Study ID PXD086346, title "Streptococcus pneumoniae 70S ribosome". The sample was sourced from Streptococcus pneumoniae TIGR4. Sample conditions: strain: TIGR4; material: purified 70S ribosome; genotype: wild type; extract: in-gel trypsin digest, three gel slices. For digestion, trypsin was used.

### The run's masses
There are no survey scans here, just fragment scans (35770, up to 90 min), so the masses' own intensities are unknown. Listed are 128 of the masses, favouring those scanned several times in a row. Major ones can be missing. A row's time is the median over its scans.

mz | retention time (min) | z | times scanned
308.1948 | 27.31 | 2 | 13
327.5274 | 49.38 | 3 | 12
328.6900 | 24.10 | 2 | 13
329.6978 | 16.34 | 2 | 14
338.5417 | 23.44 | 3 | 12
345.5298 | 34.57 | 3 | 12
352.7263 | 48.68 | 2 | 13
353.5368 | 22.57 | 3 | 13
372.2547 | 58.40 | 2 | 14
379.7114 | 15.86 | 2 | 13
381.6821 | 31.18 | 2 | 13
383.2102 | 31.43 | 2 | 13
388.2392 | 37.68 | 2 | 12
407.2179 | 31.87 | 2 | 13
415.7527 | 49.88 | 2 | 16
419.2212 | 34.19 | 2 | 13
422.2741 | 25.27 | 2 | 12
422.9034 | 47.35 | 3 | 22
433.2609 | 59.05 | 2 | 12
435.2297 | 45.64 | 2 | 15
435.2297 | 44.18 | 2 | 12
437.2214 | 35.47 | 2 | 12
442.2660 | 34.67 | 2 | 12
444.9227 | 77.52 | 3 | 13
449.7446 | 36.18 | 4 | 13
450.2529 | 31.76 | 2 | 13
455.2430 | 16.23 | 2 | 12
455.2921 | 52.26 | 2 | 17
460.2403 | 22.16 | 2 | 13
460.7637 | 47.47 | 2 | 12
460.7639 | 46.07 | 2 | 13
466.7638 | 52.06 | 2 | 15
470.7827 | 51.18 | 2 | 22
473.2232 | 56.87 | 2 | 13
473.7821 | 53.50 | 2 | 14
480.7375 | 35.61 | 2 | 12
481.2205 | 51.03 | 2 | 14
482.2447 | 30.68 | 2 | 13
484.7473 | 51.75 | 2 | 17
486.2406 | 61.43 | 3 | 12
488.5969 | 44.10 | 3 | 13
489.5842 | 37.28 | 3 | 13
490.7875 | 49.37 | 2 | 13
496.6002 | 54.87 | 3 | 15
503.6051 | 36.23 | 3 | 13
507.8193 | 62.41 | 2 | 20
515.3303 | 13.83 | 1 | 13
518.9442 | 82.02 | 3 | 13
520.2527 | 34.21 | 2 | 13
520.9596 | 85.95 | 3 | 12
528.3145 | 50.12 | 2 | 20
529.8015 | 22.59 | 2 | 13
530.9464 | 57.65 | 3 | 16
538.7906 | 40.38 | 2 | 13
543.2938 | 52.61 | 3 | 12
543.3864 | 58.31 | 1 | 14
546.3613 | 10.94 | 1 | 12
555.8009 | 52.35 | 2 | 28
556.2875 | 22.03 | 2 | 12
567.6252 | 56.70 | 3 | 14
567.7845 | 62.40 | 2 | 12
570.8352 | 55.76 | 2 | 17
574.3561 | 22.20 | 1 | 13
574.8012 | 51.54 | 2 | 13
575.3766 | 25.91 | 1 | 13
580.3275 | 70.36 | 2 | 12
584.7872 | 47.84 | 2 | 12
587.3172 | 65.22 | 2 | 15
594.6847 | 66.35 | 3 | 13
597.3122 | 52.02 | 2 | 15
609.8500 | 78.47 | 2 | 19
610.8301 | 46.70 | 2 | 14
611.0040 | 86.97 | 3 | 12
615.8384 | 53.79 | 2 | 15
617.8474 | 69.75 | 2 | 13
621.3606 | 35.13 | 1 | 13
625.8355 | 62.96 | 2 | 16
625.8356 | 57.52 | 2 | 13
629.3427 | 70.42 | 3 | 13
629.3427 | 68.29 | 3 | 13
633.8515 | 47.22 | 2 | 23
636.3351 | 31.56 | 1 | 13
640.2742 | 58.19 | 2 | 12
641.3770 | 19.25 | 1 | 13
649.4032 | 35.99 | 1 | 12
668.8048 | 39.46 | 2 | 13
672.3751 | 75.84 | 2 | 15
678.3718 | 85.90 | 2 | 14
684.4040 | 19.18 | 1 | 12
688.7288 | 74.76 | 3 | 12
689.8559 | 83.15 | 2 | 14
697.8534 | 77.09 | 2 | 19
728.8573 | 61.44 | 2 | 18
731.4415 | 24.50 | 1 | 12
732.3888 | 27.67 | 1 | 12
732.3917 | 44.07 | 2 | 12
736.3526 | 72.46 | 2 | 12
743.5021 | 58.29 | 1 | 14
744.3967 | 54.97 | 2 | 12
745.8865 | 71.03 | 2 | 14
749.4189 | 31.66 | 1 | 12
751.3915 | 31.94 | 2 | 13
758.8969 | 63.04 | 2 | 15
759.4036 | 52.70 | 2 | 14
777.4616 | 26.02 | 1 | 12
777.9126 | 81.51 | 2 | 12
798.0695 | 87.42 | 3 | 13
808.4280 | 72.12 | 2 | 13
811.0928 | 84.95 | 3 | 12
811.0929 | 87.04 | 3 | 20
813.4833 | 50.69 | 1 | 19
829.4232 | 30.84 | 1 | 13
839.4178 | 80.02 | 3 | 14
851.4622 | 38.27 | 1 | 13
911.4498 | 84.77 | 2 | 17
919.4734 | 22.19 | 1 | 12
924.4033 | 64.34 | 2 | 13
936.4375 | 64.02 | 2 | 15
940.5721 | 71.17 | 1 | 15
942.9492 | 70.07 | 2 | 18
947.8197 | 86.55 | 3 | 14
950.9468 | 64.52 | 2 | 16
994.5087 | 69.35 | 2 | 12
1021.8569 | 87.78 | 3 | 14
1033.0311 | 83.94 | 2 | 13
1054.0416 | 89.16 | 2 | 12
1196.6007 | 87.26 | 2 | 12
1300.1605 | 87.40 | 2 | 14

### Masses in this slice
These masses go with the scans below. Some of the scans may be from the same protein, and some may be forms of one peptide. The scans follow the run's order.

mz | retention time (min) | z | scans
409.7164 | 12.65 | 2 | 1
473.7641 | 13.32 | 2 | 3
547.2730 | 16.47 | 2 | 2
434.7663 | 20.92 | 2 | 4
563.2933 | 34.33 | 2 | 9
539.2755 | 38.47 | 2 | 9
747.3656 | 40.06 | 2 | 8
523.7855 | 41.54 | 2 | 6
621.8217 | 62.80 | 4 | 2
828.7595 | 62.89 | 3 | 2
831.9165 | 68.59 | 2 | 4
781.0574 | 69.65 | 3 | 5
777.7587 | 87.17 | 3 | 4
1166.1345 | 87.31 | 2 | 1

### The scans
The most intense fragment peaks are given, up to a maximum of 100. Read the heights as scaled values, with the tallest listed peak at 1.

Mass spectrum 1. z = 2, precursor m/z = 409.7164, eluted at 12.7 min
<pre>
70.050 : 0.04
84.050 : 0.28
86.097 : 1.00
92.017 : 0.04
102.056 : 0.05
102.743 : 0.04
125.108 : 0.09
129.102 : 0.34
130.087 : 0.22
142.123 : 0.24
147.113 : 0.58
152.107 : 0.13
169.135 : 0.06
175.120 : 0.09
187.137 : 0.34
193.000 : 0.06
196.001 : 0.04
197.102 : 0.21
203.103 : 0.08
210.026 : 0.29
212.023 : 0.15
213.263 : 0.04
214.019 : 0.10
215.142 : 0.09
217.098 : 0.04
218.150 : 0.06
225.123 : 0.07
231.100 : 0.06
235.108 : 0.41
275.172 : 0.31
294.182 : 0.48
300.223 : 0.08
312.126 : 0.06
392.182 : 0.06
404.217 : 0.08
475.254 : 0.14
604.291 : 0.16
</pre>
Putative IDs:
  LTEAEGAK (high)
Ion assignments: 86.097 = immonium L/I, 102.056 = immonium E, 129.102 = y1-H2O, 130.087 = y1-NH3, 147.113 = y1, 203.103 = internal TE-CO, 215.142 = b2, 218.150 = y2, 231.100 = internal TE, 275.172 = y3, 404.217 = y4, 475.254 = y5, 604.291 = y6

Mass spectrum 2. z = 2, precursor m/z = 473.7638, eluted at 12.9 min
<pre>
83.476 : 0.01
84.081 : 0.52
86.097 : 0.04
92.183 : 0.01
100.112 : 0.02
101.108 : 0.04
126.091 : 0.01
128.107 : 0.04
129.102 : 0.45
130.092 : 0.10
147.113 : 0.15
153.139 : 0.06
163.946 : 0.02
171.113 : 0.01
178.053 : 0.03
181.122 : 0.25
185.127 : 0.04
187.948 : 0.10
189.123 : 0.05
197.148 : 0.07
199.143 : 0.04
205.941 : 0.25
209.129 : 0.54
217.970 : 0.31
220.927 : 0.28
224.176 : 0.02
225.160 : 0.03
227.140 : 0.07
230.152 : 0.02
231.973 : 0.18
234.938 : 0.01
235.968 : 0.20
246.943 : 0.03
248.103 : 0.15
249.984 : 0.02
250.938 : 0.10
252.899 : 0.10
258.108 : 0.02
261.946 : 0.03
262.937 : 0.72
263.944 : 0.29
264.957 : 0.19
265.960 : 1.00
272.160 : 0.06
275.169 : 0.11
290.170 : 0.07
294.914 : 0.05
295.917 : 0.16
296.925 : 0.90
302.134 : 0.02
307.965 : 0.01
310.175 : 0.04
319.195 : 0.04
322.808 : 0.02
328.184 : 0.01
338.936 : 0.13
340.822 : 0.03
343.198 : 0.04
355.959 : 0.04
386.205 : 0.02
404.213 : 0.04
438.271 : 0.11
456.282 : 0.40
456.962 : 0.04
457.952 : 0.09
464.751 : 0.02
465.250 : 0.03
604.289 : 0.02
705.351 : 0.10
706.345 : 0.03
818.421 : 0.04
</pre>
Relative to scan 1, this peptide measures about 128.09 Da heavier. The peaks in common include scan 1's y1, y3, y4 and y6.
Putative IDs:
  KLTEAEGAK (fairly high)
Ion assignments: 84.081 = immonium K-NH3, 86.097 = immonium L/I, 101.108 = a1, 129.102 = y1-H2O, 147.113 = y1, 224.176 = b2-H2O, 225.160 = b2-NH3, 272.160 = b5++, 275.169 = y3, 386.205 = y4-H2O, 404.213 = y4, 464.751 = precursor-H2O++, 465.250 = precursor-NH3++, 604.289 = y6, 705.351 = y7, 818.421 = y8

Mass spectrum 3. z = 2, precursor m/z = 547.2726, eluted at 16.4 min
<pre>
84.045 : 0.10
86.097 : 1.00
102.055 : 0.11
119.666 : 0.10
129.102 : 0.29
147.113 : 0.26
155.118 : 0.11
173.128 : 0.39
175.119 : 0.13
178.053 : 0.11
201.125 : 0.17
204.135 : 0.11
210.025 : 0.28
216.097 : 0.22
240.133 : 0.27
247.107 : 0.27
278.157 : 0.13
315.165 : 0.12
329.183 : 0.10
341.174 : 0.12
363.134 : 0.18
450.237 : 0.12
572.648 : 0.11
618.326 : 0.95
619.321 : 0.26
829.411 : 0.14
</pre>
Putative IDs:
  LSGAM(+15.99)PATAMK (high)
Ion assignments: 86.097 = immonium L/I, 129.102 = y1-H2O, 147.113 = y1, 173.128 = a2, 201.125 = b2, 216.097 = internal SGA, 240.133 = b3-H2O, 278.157 = y2, 329.183 = b4, 363.134 = internal SGAM(+15.99), 450.237 = y4, 618.326 = y6

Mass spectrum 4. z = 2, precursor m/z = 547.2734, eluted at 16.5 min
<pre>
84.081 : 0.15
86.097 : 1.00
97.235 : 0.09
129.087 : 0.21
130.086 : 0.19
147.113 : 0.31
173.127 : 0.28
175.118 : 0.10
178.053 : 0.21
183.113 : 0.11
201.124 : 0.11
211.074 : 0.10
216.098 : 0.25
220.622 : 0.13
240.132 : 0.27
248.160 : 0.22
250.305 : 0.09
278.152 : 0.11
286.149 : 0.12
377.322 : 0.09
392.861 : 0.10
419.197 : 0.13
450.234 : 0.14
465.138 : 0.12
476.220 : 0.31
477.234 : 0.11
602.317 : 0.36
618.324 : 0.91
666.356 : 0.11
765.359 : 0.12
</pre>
Same precursor as scan 3 and at about the same time. Recurring here: that scan's b2, y1, y2, y4 and y6.
Putative IDs:
  LSGAM(+15.99)PATAMK (high)
Ion assignments: 84.081 = immonium K-NH3, 86.097 = immonium L/I, 130.086 = y1-NH3, 147.113 = y1, 173.127 = a2, 183.113 = b2-H2O, 201.124 = b2, 216.098 = internal SGA, 240.132 = b3-H2O, 278.152 = y2, 450.234 = y4, 476.220 = b5, 618.324 = y6, 765.359 = y7

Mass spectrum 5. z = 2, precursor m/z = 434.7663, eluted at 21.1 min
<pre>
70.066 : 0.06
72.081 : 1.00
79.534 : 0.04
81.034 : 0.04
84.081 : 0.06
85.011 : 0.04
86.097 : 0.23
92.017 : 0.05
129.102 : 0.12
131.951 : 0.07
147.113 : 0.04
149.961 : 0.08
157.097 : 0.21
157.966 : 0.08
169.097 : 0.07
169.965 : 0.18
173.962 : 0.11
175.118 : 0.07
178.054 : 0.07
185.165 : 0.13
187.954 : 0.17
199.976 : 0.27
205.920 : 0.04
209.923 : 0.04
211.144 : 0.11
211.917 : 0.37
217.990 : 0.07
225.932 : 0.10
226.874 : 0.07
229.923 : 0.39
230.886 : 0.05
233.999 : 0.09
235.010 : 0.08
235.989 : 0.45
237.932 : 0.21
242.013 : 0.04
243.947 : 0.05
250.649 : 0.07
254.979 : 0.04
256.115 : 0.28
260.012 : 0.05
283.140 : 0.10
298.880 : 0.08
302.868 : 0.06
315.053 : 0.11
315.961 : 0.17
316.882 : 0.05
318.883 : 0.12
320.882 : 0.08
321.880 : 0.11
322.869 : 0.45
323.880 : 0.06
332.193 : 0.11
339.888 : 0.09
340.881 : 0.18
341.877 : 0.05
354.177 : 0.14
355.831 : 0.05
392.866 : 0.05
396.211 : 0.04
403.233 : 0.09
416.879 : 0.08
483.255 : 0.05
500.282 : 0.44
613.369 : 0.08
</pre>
Putative IDs:
  VGVLPANAK (high)
Ion assignments: 70.066 = immonium P, 72.081 = immonium V, 84.081 = immonium K-NH3, 86.097 = immonium L/I, 129.102 = a2, 147.113 = y1, 157.097 = b2, 250.649 = y5++, 283.140 = internal PAN, 332.193 = y3, 354.177 = internal PANA, 403.233 = y4, 483.255 = y5-NH3, 500.282 = y5, 613.369 = y6

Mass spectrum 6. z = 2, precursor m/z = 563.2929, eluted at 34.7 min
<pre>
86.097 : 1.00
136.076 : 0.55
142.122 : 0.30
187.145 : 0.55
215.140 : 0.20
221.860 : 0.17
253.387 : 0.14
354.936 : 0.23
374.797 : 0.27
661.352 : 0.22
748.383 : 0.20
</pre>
Putative IDs:
  ITYSATLNDK (fairly high)
Ion assignments: 86.097 = immonium L/I, 136.076 = immonium Y, 187.145 = a2, 215.140 = b2, 661.352 = y6, 748.383 = y7

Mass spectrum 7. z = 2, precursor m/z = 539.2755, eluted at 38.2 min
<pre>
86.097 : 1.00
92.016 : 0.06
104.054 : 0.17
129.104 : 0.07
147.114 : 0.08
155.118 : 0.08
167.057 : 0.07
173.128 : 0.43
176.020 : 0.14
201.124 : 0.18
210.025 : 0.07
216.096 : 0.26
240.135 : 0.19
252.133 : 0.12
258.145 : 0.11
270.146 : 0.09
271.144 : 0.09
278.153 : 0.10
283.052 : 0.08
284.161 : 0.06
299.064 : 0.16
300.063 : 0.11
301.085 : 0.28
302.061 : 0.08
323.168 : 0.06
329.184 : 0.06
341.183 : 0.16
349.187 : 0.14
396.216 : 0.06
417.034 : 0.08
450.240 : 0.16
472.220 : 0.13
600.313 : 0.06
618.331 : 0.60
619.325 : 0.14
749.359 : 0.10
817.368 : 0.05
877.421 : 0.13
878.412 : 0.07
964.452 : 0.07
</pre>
Relative to scan 3, the neutral mass is about 15.99 Da lighter. The peaks in common include that scan's b2, b4, y1, y2, y4 and y6.
Putative IDs:
  LSGAMPATAMK (high)
Ion assignments: 86.097 = immonium L/I, 104.054 = immonium M, 129.104 = y1-H2O, 147.114 = y1, 173.128 = a2, 201.124 = b2, 240.135 = b3-H2O, 252.133 = y5-H2O++, 258.145 = b3, 270.146 = internal PAT, 278.153 = y2, 329.184 = b4, 341.183 = internal PATA, 349.187 = y3, 450.240 = y4, 472.220 = internal PATAM, 600.313 = y6-H2O, 618.331 = y6, 749.359 = y7, 877.421 = y9, 964.452 = y10

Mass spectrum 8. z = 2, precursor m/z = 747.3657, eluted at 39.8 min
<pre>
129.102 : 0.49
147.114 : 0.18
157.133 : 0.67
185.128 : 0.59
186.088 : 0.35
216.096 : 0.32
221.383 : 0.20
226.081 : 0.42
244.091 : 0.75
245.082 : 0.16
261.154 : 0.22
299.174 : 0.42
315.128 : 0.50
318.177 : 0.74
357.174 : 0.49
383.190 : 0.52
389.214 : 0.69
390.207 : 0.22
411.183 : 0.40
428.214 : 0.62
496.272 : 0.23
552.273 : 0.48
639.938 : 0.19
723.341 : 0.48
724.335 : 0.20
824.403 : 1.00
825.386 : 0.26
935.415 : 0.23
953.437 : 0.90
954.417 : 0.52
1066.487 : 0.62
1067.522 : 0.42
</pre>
Putative IDs:
  IANELETGNYAGNK (high)
Ion assignments: 129.102 = y1-H2O, 147.114 = y1, 157.133 = a2, 185.128 = b2, 186.088 = internal AN, 216.096 = internal NE-CO, 226.081 = internal NE-H2O, 244.091 = internal NE, 261.154 = y2, 299.174 = b3, 315.128 = internal ANE, 318.177 = y3, 357.174 = internal NEL, 389.214 = y4, 411.183 = b4-NH3, 428.214 = b4, 552.273 = y5, 723.341 = y7, 824.403 = y8, 935.415 = y9-H2O, 953.437 = y9

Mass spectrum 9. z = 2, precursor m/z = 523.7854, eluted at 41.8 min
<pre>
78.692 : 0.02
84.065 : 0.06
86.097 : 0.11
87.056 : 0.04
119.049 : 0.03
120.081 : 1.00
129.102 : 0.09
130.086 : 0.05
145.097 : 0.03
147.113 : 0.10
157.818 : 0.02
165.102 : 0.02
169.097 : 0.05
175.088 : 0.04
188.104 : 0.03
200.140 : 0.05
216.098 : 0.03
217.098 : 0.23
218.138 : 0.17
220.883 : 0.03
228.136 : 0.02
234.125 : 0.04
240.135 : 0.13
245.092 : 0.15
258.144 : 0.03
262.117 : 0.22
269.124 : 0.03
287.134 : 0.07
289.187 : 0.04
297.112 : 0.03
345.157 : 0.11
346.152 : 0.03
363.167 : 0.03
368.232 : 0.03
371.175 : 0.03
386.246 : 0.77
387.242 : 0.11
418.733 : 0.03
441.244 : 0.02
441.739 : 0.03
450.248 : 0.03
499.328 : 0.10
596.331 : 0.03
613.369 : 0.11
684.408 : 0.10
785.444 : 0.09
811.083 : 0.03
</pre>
Putative IDs:
  FNTANLPAAK (high)
Ion assignments: 86.097 = immonium L/I, 87.056 = immonium N, 120.081 = immonium F, 129.102 = y1-H2O, 130.086 = y1-NH3, 147.113 = y1, 169.097 = internal PA, 188.104 = internal NT-CO, 200.140 = y2-H2O, 216.098 = internal NT, 228.136 = internal NL, 234.125 = a2, 240.135 = internal PAA, 245.092 = b2-NH3, 262.117 = b2, 269.124 = internal NTA-H2O, 287.134 = internal NTA, 289.187 = y3, 345.157 = b3-H2O, 363.167 = b3, 368.232 = y4-H2O, 386.246 = y4, 441.244 = y9-H2O++, 441.739 = y9-NH3++, 450.248 = y9++, 499.328 = y5, 596.331 = y6-NH3, 613.369 = y6, 684.408 = y7, 785.444 = y8

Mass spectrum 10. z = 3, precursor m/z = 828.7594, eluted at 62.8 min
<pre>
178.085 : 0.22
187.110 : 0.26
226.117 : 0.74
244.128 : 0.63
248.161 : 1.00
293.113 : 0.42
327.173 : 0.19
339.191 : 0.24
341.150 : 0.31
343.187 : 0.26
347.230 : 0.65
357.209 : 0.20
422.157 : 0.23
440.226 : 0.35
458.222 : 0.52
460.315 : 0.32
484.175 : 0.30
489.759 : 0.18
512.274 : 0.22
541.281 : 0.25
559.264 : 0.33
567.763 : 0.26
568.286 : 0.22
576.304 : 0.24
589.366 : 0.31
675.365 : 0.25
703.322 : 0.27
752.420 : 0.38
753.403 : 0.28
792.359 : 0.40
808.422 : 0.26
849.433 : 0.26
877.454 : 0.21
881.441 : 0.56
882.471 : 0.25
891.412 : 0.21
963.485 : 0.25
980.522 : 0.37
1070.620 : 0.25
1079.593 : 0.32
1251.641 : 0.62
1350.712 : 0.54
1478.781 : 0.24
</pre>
Putative IDs:
  VDKDTPVNHQVGDVVEYEIVTK (high)
Ion assignments: 187.110 = a2, 244.128 = internal DK, 248.161 = y2, 293.113 = internal EY, 347.230 = y3, 422.157 = internal EYE, 458.222 = b4, 460.315 = y4, 559.264 = b5, 589.366 = y5, 752.420 = y6, 808.422 = y14++, 963.485 = y17++, 980.522 = y8, 1079.593 = y9, 1251.641 = y11, 1350.712 = y12, 1478.781 = y13

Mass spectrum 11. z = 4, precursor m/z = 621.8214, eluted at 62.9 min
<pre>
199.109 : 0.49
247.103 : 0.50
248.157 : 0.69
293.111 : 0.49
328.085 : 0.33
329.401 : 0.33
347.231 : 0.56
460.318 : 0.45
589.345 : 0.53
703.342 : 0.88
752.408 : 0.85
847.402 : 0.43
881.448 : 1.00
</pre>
Same neutral mass as scan 10, at another charge and at about the same time. Recurring here: scan 10's y2, y3, y4 and y6.
Putative IDs:
  VDKDTPVNHQVGDVVEYEIVTK (fairly high)
Ion assignments: 248.157 = y2, 293.111 = internal EY, 347.231 = y3, 460.318 = y4, 589.345 = y5, 703.342 = b13++, 752.408 = y6, 881.448 = y7

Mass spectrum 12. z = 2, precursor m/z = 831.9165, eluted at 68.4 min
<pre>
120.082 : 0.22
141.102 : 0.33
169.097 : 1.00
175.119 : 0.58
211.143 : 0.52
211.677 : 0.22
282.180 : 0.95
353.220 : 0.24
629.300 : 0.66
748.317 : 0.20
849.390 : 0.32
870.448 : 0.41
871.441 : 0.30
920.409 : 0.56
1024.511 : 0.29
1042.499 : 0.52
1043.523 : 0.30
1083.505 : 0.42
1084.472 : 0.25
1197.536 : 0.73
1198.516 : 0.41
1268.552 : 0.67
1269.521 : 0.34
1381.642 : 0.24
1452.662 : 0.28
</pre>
Putative IDs:
  IPALANYATANWSDR (high)
Ion assignments: 141.102 = internal PA-CO, 169.097 = internal PA, 175.119 = y1, 211.143 = b2, 282.180 = b3, 353.220 = internal PALA, 849.390 = y7, 920.409 = y8, 1083.505 = y9, 1197.536 = y10, 1268.552 = y11, 1381.642 = y12, 1452.662 = y13

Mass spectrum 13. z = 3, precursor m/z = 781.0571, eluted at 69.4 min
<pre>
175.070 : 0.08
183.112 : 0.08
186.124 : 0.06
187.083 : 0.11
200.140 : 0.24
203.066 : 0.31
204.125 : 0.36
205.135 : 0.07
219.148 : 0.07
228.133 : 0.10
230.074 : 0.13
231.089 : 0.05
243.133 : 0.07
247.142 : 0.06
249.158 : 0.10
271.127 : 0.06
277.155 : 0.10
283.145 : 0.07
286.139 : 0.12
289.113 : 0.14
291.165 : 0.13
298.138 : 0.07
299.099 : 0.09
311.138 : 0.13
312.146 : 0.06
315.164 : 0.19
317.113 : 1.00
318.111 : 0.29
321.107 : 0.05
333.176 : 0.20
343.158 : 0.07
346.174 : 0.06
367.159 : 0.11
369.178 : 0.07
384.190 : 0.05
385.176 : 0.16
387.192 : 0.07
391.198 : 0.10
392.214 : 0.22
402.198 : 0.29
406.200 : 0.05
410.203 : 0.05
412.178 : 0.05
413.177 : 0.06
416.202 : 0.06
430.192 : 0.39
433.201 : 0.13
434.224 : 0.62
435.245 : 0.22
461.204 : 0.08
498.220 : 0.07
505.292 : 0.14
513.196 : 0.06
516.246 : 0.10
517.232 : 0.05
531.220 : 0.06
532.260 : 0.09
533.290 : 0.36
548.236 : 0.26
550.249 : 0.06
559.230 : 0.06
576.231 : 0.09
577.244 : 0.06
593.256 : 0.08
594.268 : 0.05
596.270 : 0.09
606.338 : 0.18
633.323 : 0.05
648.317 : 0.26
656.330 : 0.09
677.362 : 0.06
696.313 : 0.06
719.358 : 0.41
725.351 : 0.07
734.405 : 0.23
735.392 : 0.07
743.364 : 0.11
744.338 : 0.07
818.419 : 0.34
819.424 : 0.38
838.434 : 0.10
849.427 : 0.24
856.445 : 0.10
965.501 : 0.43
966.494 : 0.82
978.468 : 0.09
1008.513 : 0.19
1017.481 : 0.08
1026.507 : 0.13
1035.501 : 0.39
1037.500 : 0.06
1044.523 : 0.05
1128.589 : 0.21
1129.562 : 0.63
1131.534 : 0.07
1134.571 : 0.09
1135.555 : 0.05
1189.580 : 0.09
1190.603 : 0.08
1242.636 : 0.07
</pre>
Putative IDs:
  IYEIHSLSTYVGEDGATLTGSK (high)
Ion assignments: 249.158 = a2, 277.155 = b2, 291.165 = y3, 392.214 = y4, 406.200 = b3, 505.292 = y5, 606.338 = y6, 656.330 = b5, 725.351 = b6-H2O, 734.405 = y8, 743.364 = b6, 838.434 = b7-H2O, 849.427 = y9, 856.445 = b7, 978.468 = y10, 1017.481 = y11-H2O, 1026.507 = b9-H2O, 1035.501 = y11, 1044.523 = b9, 1134.571 = y12, 1189.580 = b10-H2O

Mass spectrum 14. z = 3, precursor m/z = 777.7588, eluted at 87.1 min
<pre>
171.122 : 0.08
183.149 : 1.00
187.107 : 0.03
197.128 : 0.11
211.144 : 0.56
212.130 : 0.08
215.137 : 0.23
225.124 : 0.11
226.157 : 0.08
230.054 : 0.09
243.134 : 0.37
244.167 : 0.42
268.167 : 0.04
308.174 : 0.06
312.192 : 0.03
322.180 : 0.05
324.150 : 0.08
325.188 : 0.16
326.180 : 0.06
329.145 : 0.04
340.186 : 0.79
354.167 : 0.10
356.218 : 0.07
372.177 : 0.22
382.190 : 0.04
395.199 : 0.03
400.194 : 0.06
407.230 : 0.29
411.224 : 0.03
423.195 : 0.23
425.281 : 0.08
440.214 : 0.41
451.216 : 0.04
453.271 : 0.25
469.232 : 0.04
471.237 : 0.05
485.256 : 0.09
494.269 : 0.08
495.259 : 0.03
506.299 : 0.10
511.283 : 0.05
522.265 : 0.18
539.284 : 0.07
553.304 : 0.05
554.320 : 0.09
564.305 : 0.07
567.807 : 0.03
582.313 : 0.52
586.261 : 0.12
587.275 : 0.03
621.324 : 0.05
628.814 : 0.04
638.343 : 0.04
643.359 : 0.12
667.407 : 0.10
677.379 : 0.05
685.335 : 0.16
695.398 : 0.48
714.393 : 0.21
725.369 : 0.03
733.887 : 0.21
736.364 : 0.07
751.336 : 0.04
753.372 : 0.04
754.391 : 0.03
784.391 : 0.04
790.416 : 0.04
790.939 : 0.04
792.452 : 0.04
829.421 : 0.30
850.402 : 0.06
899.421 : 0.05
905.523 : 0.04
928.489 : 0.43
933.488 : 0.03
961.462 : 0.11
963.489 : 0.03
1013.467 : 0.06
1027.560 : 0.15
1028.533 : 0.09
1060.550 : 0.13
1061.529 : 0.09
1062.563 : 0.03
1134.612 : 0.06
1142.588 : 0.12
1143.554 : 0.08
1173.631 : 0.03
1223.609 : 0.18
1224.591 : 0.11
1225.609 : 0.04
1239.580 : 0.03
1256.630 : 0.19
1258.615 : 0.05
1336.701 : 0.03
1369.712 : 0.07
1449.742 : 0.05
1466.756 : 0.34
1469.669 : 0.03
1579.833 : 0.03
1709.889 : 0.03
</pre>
Putative IDs:
  AVPIEIELPLNDVVDAHVYPK (high)
Ion assignments: 226.157 = y2-H2O, 244.167 = y2, 268.167 = b3, 308.174 = internal AHV, 322.180 = y5++, 325.188 = internal PLN, 329.145 = internal NDV, 340.186 = internal PIE, 354.167 = internal EIE-H2O, 356.218 = internal IEI, 372.177 = internal EIE, 407.230 = y3, 440.214 = internal PLND, 453.271 = internal PIEI, 471.237 = internal AHVY, 506.299 = y4, 539.284 = internal PLNDV, 582.313 = internal PIEIE, 628.814 = y11++, 643.359 = y5, 695.398 = internal PIEIEL, 714.393 = y6, 725.369 = y13-NH3++, 733.887 = y13++, 790.416 = y14++, 829.421 = y7, 928.489 = y8, 1027.560 = y9, 1142.588 = y10, 1256.630 = y11, 1369.712 = y12, 1449.742 = y13-NH3, 1466.756 = y13, 1579.833 = y14

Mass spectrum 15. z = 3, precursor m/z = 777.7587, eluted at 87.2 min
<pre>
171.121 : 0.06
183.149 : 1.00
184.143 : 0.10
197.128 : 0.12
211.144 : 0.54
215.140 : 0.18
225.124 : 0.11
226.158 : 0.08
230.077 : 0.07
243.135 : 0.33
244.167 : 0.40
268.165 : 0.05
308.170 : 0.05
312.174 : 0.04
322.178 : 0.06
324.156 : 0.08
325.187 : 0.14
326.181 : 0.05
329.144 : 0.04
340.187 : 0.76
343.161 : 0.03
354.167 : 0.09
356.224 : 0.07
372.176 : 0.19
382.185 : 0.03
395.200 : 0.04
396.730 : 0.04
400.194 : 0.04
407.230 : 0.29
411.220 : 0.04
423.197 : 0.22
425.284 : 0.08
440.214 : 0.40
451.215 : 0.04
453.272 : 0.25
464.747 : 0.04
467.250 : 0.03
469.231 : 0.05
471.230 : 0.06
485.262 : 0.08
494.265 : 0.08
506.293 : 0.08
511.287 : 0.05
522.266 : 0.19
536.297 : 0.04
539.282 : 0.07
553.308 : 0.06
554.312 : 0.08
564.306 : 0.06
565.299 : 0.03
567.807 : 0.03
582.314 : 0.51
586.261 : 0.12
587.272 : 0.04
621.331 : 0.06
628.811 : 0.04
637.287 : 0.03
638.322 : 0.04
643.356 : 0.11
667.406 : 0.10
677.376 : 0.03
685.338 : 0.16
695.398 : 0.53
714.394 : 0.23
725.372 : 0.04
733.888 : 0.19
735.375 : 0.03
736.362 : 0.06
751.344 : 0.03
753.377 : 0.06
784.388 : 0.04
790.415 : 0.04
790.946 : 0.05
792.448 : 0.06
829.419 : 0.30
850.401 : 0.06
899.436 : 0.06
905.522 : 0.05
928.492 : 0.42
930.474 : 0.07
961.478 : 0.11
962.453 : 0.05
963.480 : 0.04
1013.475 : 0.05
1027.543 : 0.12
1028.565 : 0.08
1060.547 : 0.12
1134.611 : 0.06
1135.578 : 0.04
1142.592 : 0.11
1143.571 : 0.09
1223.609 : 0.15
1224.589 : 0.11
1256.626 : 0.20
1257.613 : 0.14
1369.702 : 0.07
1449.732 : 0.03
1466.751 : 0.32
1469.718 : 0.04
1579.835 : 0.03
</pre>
Same precursor as scan 14 and at about the same time. The peaks in common include scan 14's y10, y11, y11++, y12, y13, y13++, y14 and y14++.
Putative IDs:
  AVPIEIELPLNDVVDAHVYPK (high)
Ion assignments: 244.167 = y2, 268.165 = b3, 308.170 = internal AHV, 322.178 = y5++, 325.187 = internal PLN, 329.144 = internal NDV, 340.187 = internal PIE, 343.161 = internal LND, 354.167 = internal EIE-H2O, 372.176 = internal EIE, 400.194 = internal HVY, 407.230 = y3, 423.197 = internal VDAH, 440.214 = internal PLND, 453.272 = internal PIEI, 464.747 = y8++, 485.262 = internal IEIE, 506.293 = y4, 539.282 = internal PLNDV, 582.314 = internal PIEIE, 628.811 = y11++, 643.356 = y5, 695.398 = internal PIEIEL, 714.394 = y6, 725.372 = y13-NH3++, 733.888 = y13++, 790.415 = y14++, 829.419 = y7, 928.492 = y8, 1027.543 = y9, 1142.592 = y10, 1256.626 = y11, 1369.702 = y12, 1449.732 = y13-NH3, 1466.751 = y13, 1579.835 = y14

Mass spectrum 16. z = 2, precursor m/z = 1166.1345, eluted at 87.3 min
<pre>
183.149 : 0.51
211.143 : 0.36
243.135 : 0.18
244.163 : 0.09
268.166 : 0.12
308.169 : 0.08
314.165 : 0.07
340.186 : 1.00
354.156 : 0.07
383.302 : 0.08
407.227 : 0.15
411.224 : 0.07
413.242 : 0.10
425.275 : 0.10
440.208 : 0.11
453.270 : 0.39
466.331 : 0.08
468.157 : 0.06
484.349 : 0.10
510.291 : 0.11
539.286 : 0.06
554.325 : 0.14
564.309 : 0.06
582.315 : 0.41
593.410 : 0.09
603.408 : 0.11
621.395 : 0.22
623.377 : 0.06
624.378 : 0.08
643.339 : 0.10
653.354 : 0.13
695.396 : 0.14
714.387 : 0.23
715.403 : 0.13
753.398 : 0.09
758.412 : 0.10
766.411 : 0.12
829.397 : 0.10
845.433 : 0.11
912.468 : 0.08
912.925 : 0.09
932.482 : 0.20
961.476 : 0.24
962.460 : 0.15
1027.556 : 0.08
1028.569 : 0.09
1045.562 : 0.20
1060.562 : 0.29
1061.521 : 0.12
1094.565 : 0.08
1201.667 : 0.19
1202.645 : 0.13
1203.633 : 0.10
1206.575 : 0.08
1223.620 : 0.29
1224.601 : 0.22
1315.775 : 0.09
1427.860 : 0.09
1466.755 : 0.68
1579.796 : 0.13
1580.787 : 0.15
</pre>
The same neutral mass as scan 14, at another charge and at about the same time. The peaks in common include scan 14's b3, y2, y3, y6, y9 and y13.
Putative IDs:
  AVPIEIELPLNDVVDAHVYPK (fairly high)
Ion assignments: 244.163 = y2, 268.166 = b3, 407.227 = y3, 510.291 = b5, 623.377 = b6, 714.387 = y6, 1027.556 = y9, 1466.755 = y13

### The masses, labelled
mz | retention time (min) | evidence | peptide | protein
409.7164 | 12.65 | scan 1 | LTEAEGAK | Cell wall surface anchor family protein (A0A0H2UNM7)
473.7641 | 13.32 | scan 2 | KLTEAEGAK | Cell wall surface anchor family protein (A0A0H2UNM7)
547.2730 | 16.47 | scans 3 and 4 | LSGAM(+15.99)PATAMK | Cell wall surface anchor family protein (A0A0H2UNM7)
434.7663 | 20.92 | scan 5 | VGVLPANAK | Cell wall surface anchor family protein (A0A0H2UNM7)
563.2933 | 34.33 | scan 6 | ITYSATLNDK | Cell wall surface anchor family protein (A0A0H2UNM7)
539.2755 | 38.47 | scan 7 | LSGAMPATAMK | Cell wall surface anchor family protein (A0A0H2UNM7)
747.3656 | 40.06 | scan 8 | IANELETGNYAGNK | Cell wall surface anchor family protein (A0A0H2UNM7)
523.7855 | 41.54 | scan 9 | FNTANLPAAK | Cell wall surface anchor family protein (A0A0H2UNM7)
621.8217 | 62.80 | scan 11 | VDKDTPVNHQVGDVVEYEIVTK | Cell wall surface anchor family protein (A0A0H2UNM7)
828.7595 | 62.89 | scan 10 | VDKDTPVNHQVGDVVEYEIVTK | Cell wall surface anchor family protein (A0A0H2UNM7)
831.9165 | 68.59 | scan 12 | IPALANYATANWSDR | Cell wall surface anchor family protein (A0A0H2UNM7)
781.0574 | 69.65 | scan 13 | IYEIHSLSTYVGEDGATLTGSK | Cell wall surface anchor family protein (A0A0H2UNM7)
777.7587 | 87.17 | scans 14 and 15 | AVPIEIELPLNDVVDAHVYPK | Cell wall surface anchor family protein (A0A0H2UNM7)
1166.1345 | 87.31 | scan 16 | AVPIEIELPLNDVVDAHVYPK | Cell wall surface anchor family protein (A0A0H2UNM7)

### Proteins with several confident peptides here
- Scans 1, 2, 3, 4, 5, 6, 7, 8, 9, 10, 11, 12, 13, 14, 15 and 16: 11 peptides of Cell wall surface anchor family protein (SP_0463, A0A0H2UNM7). These scans cover residues 52-74, 109-138, 141-183, 206-242 and 300-309 of its 665 residues.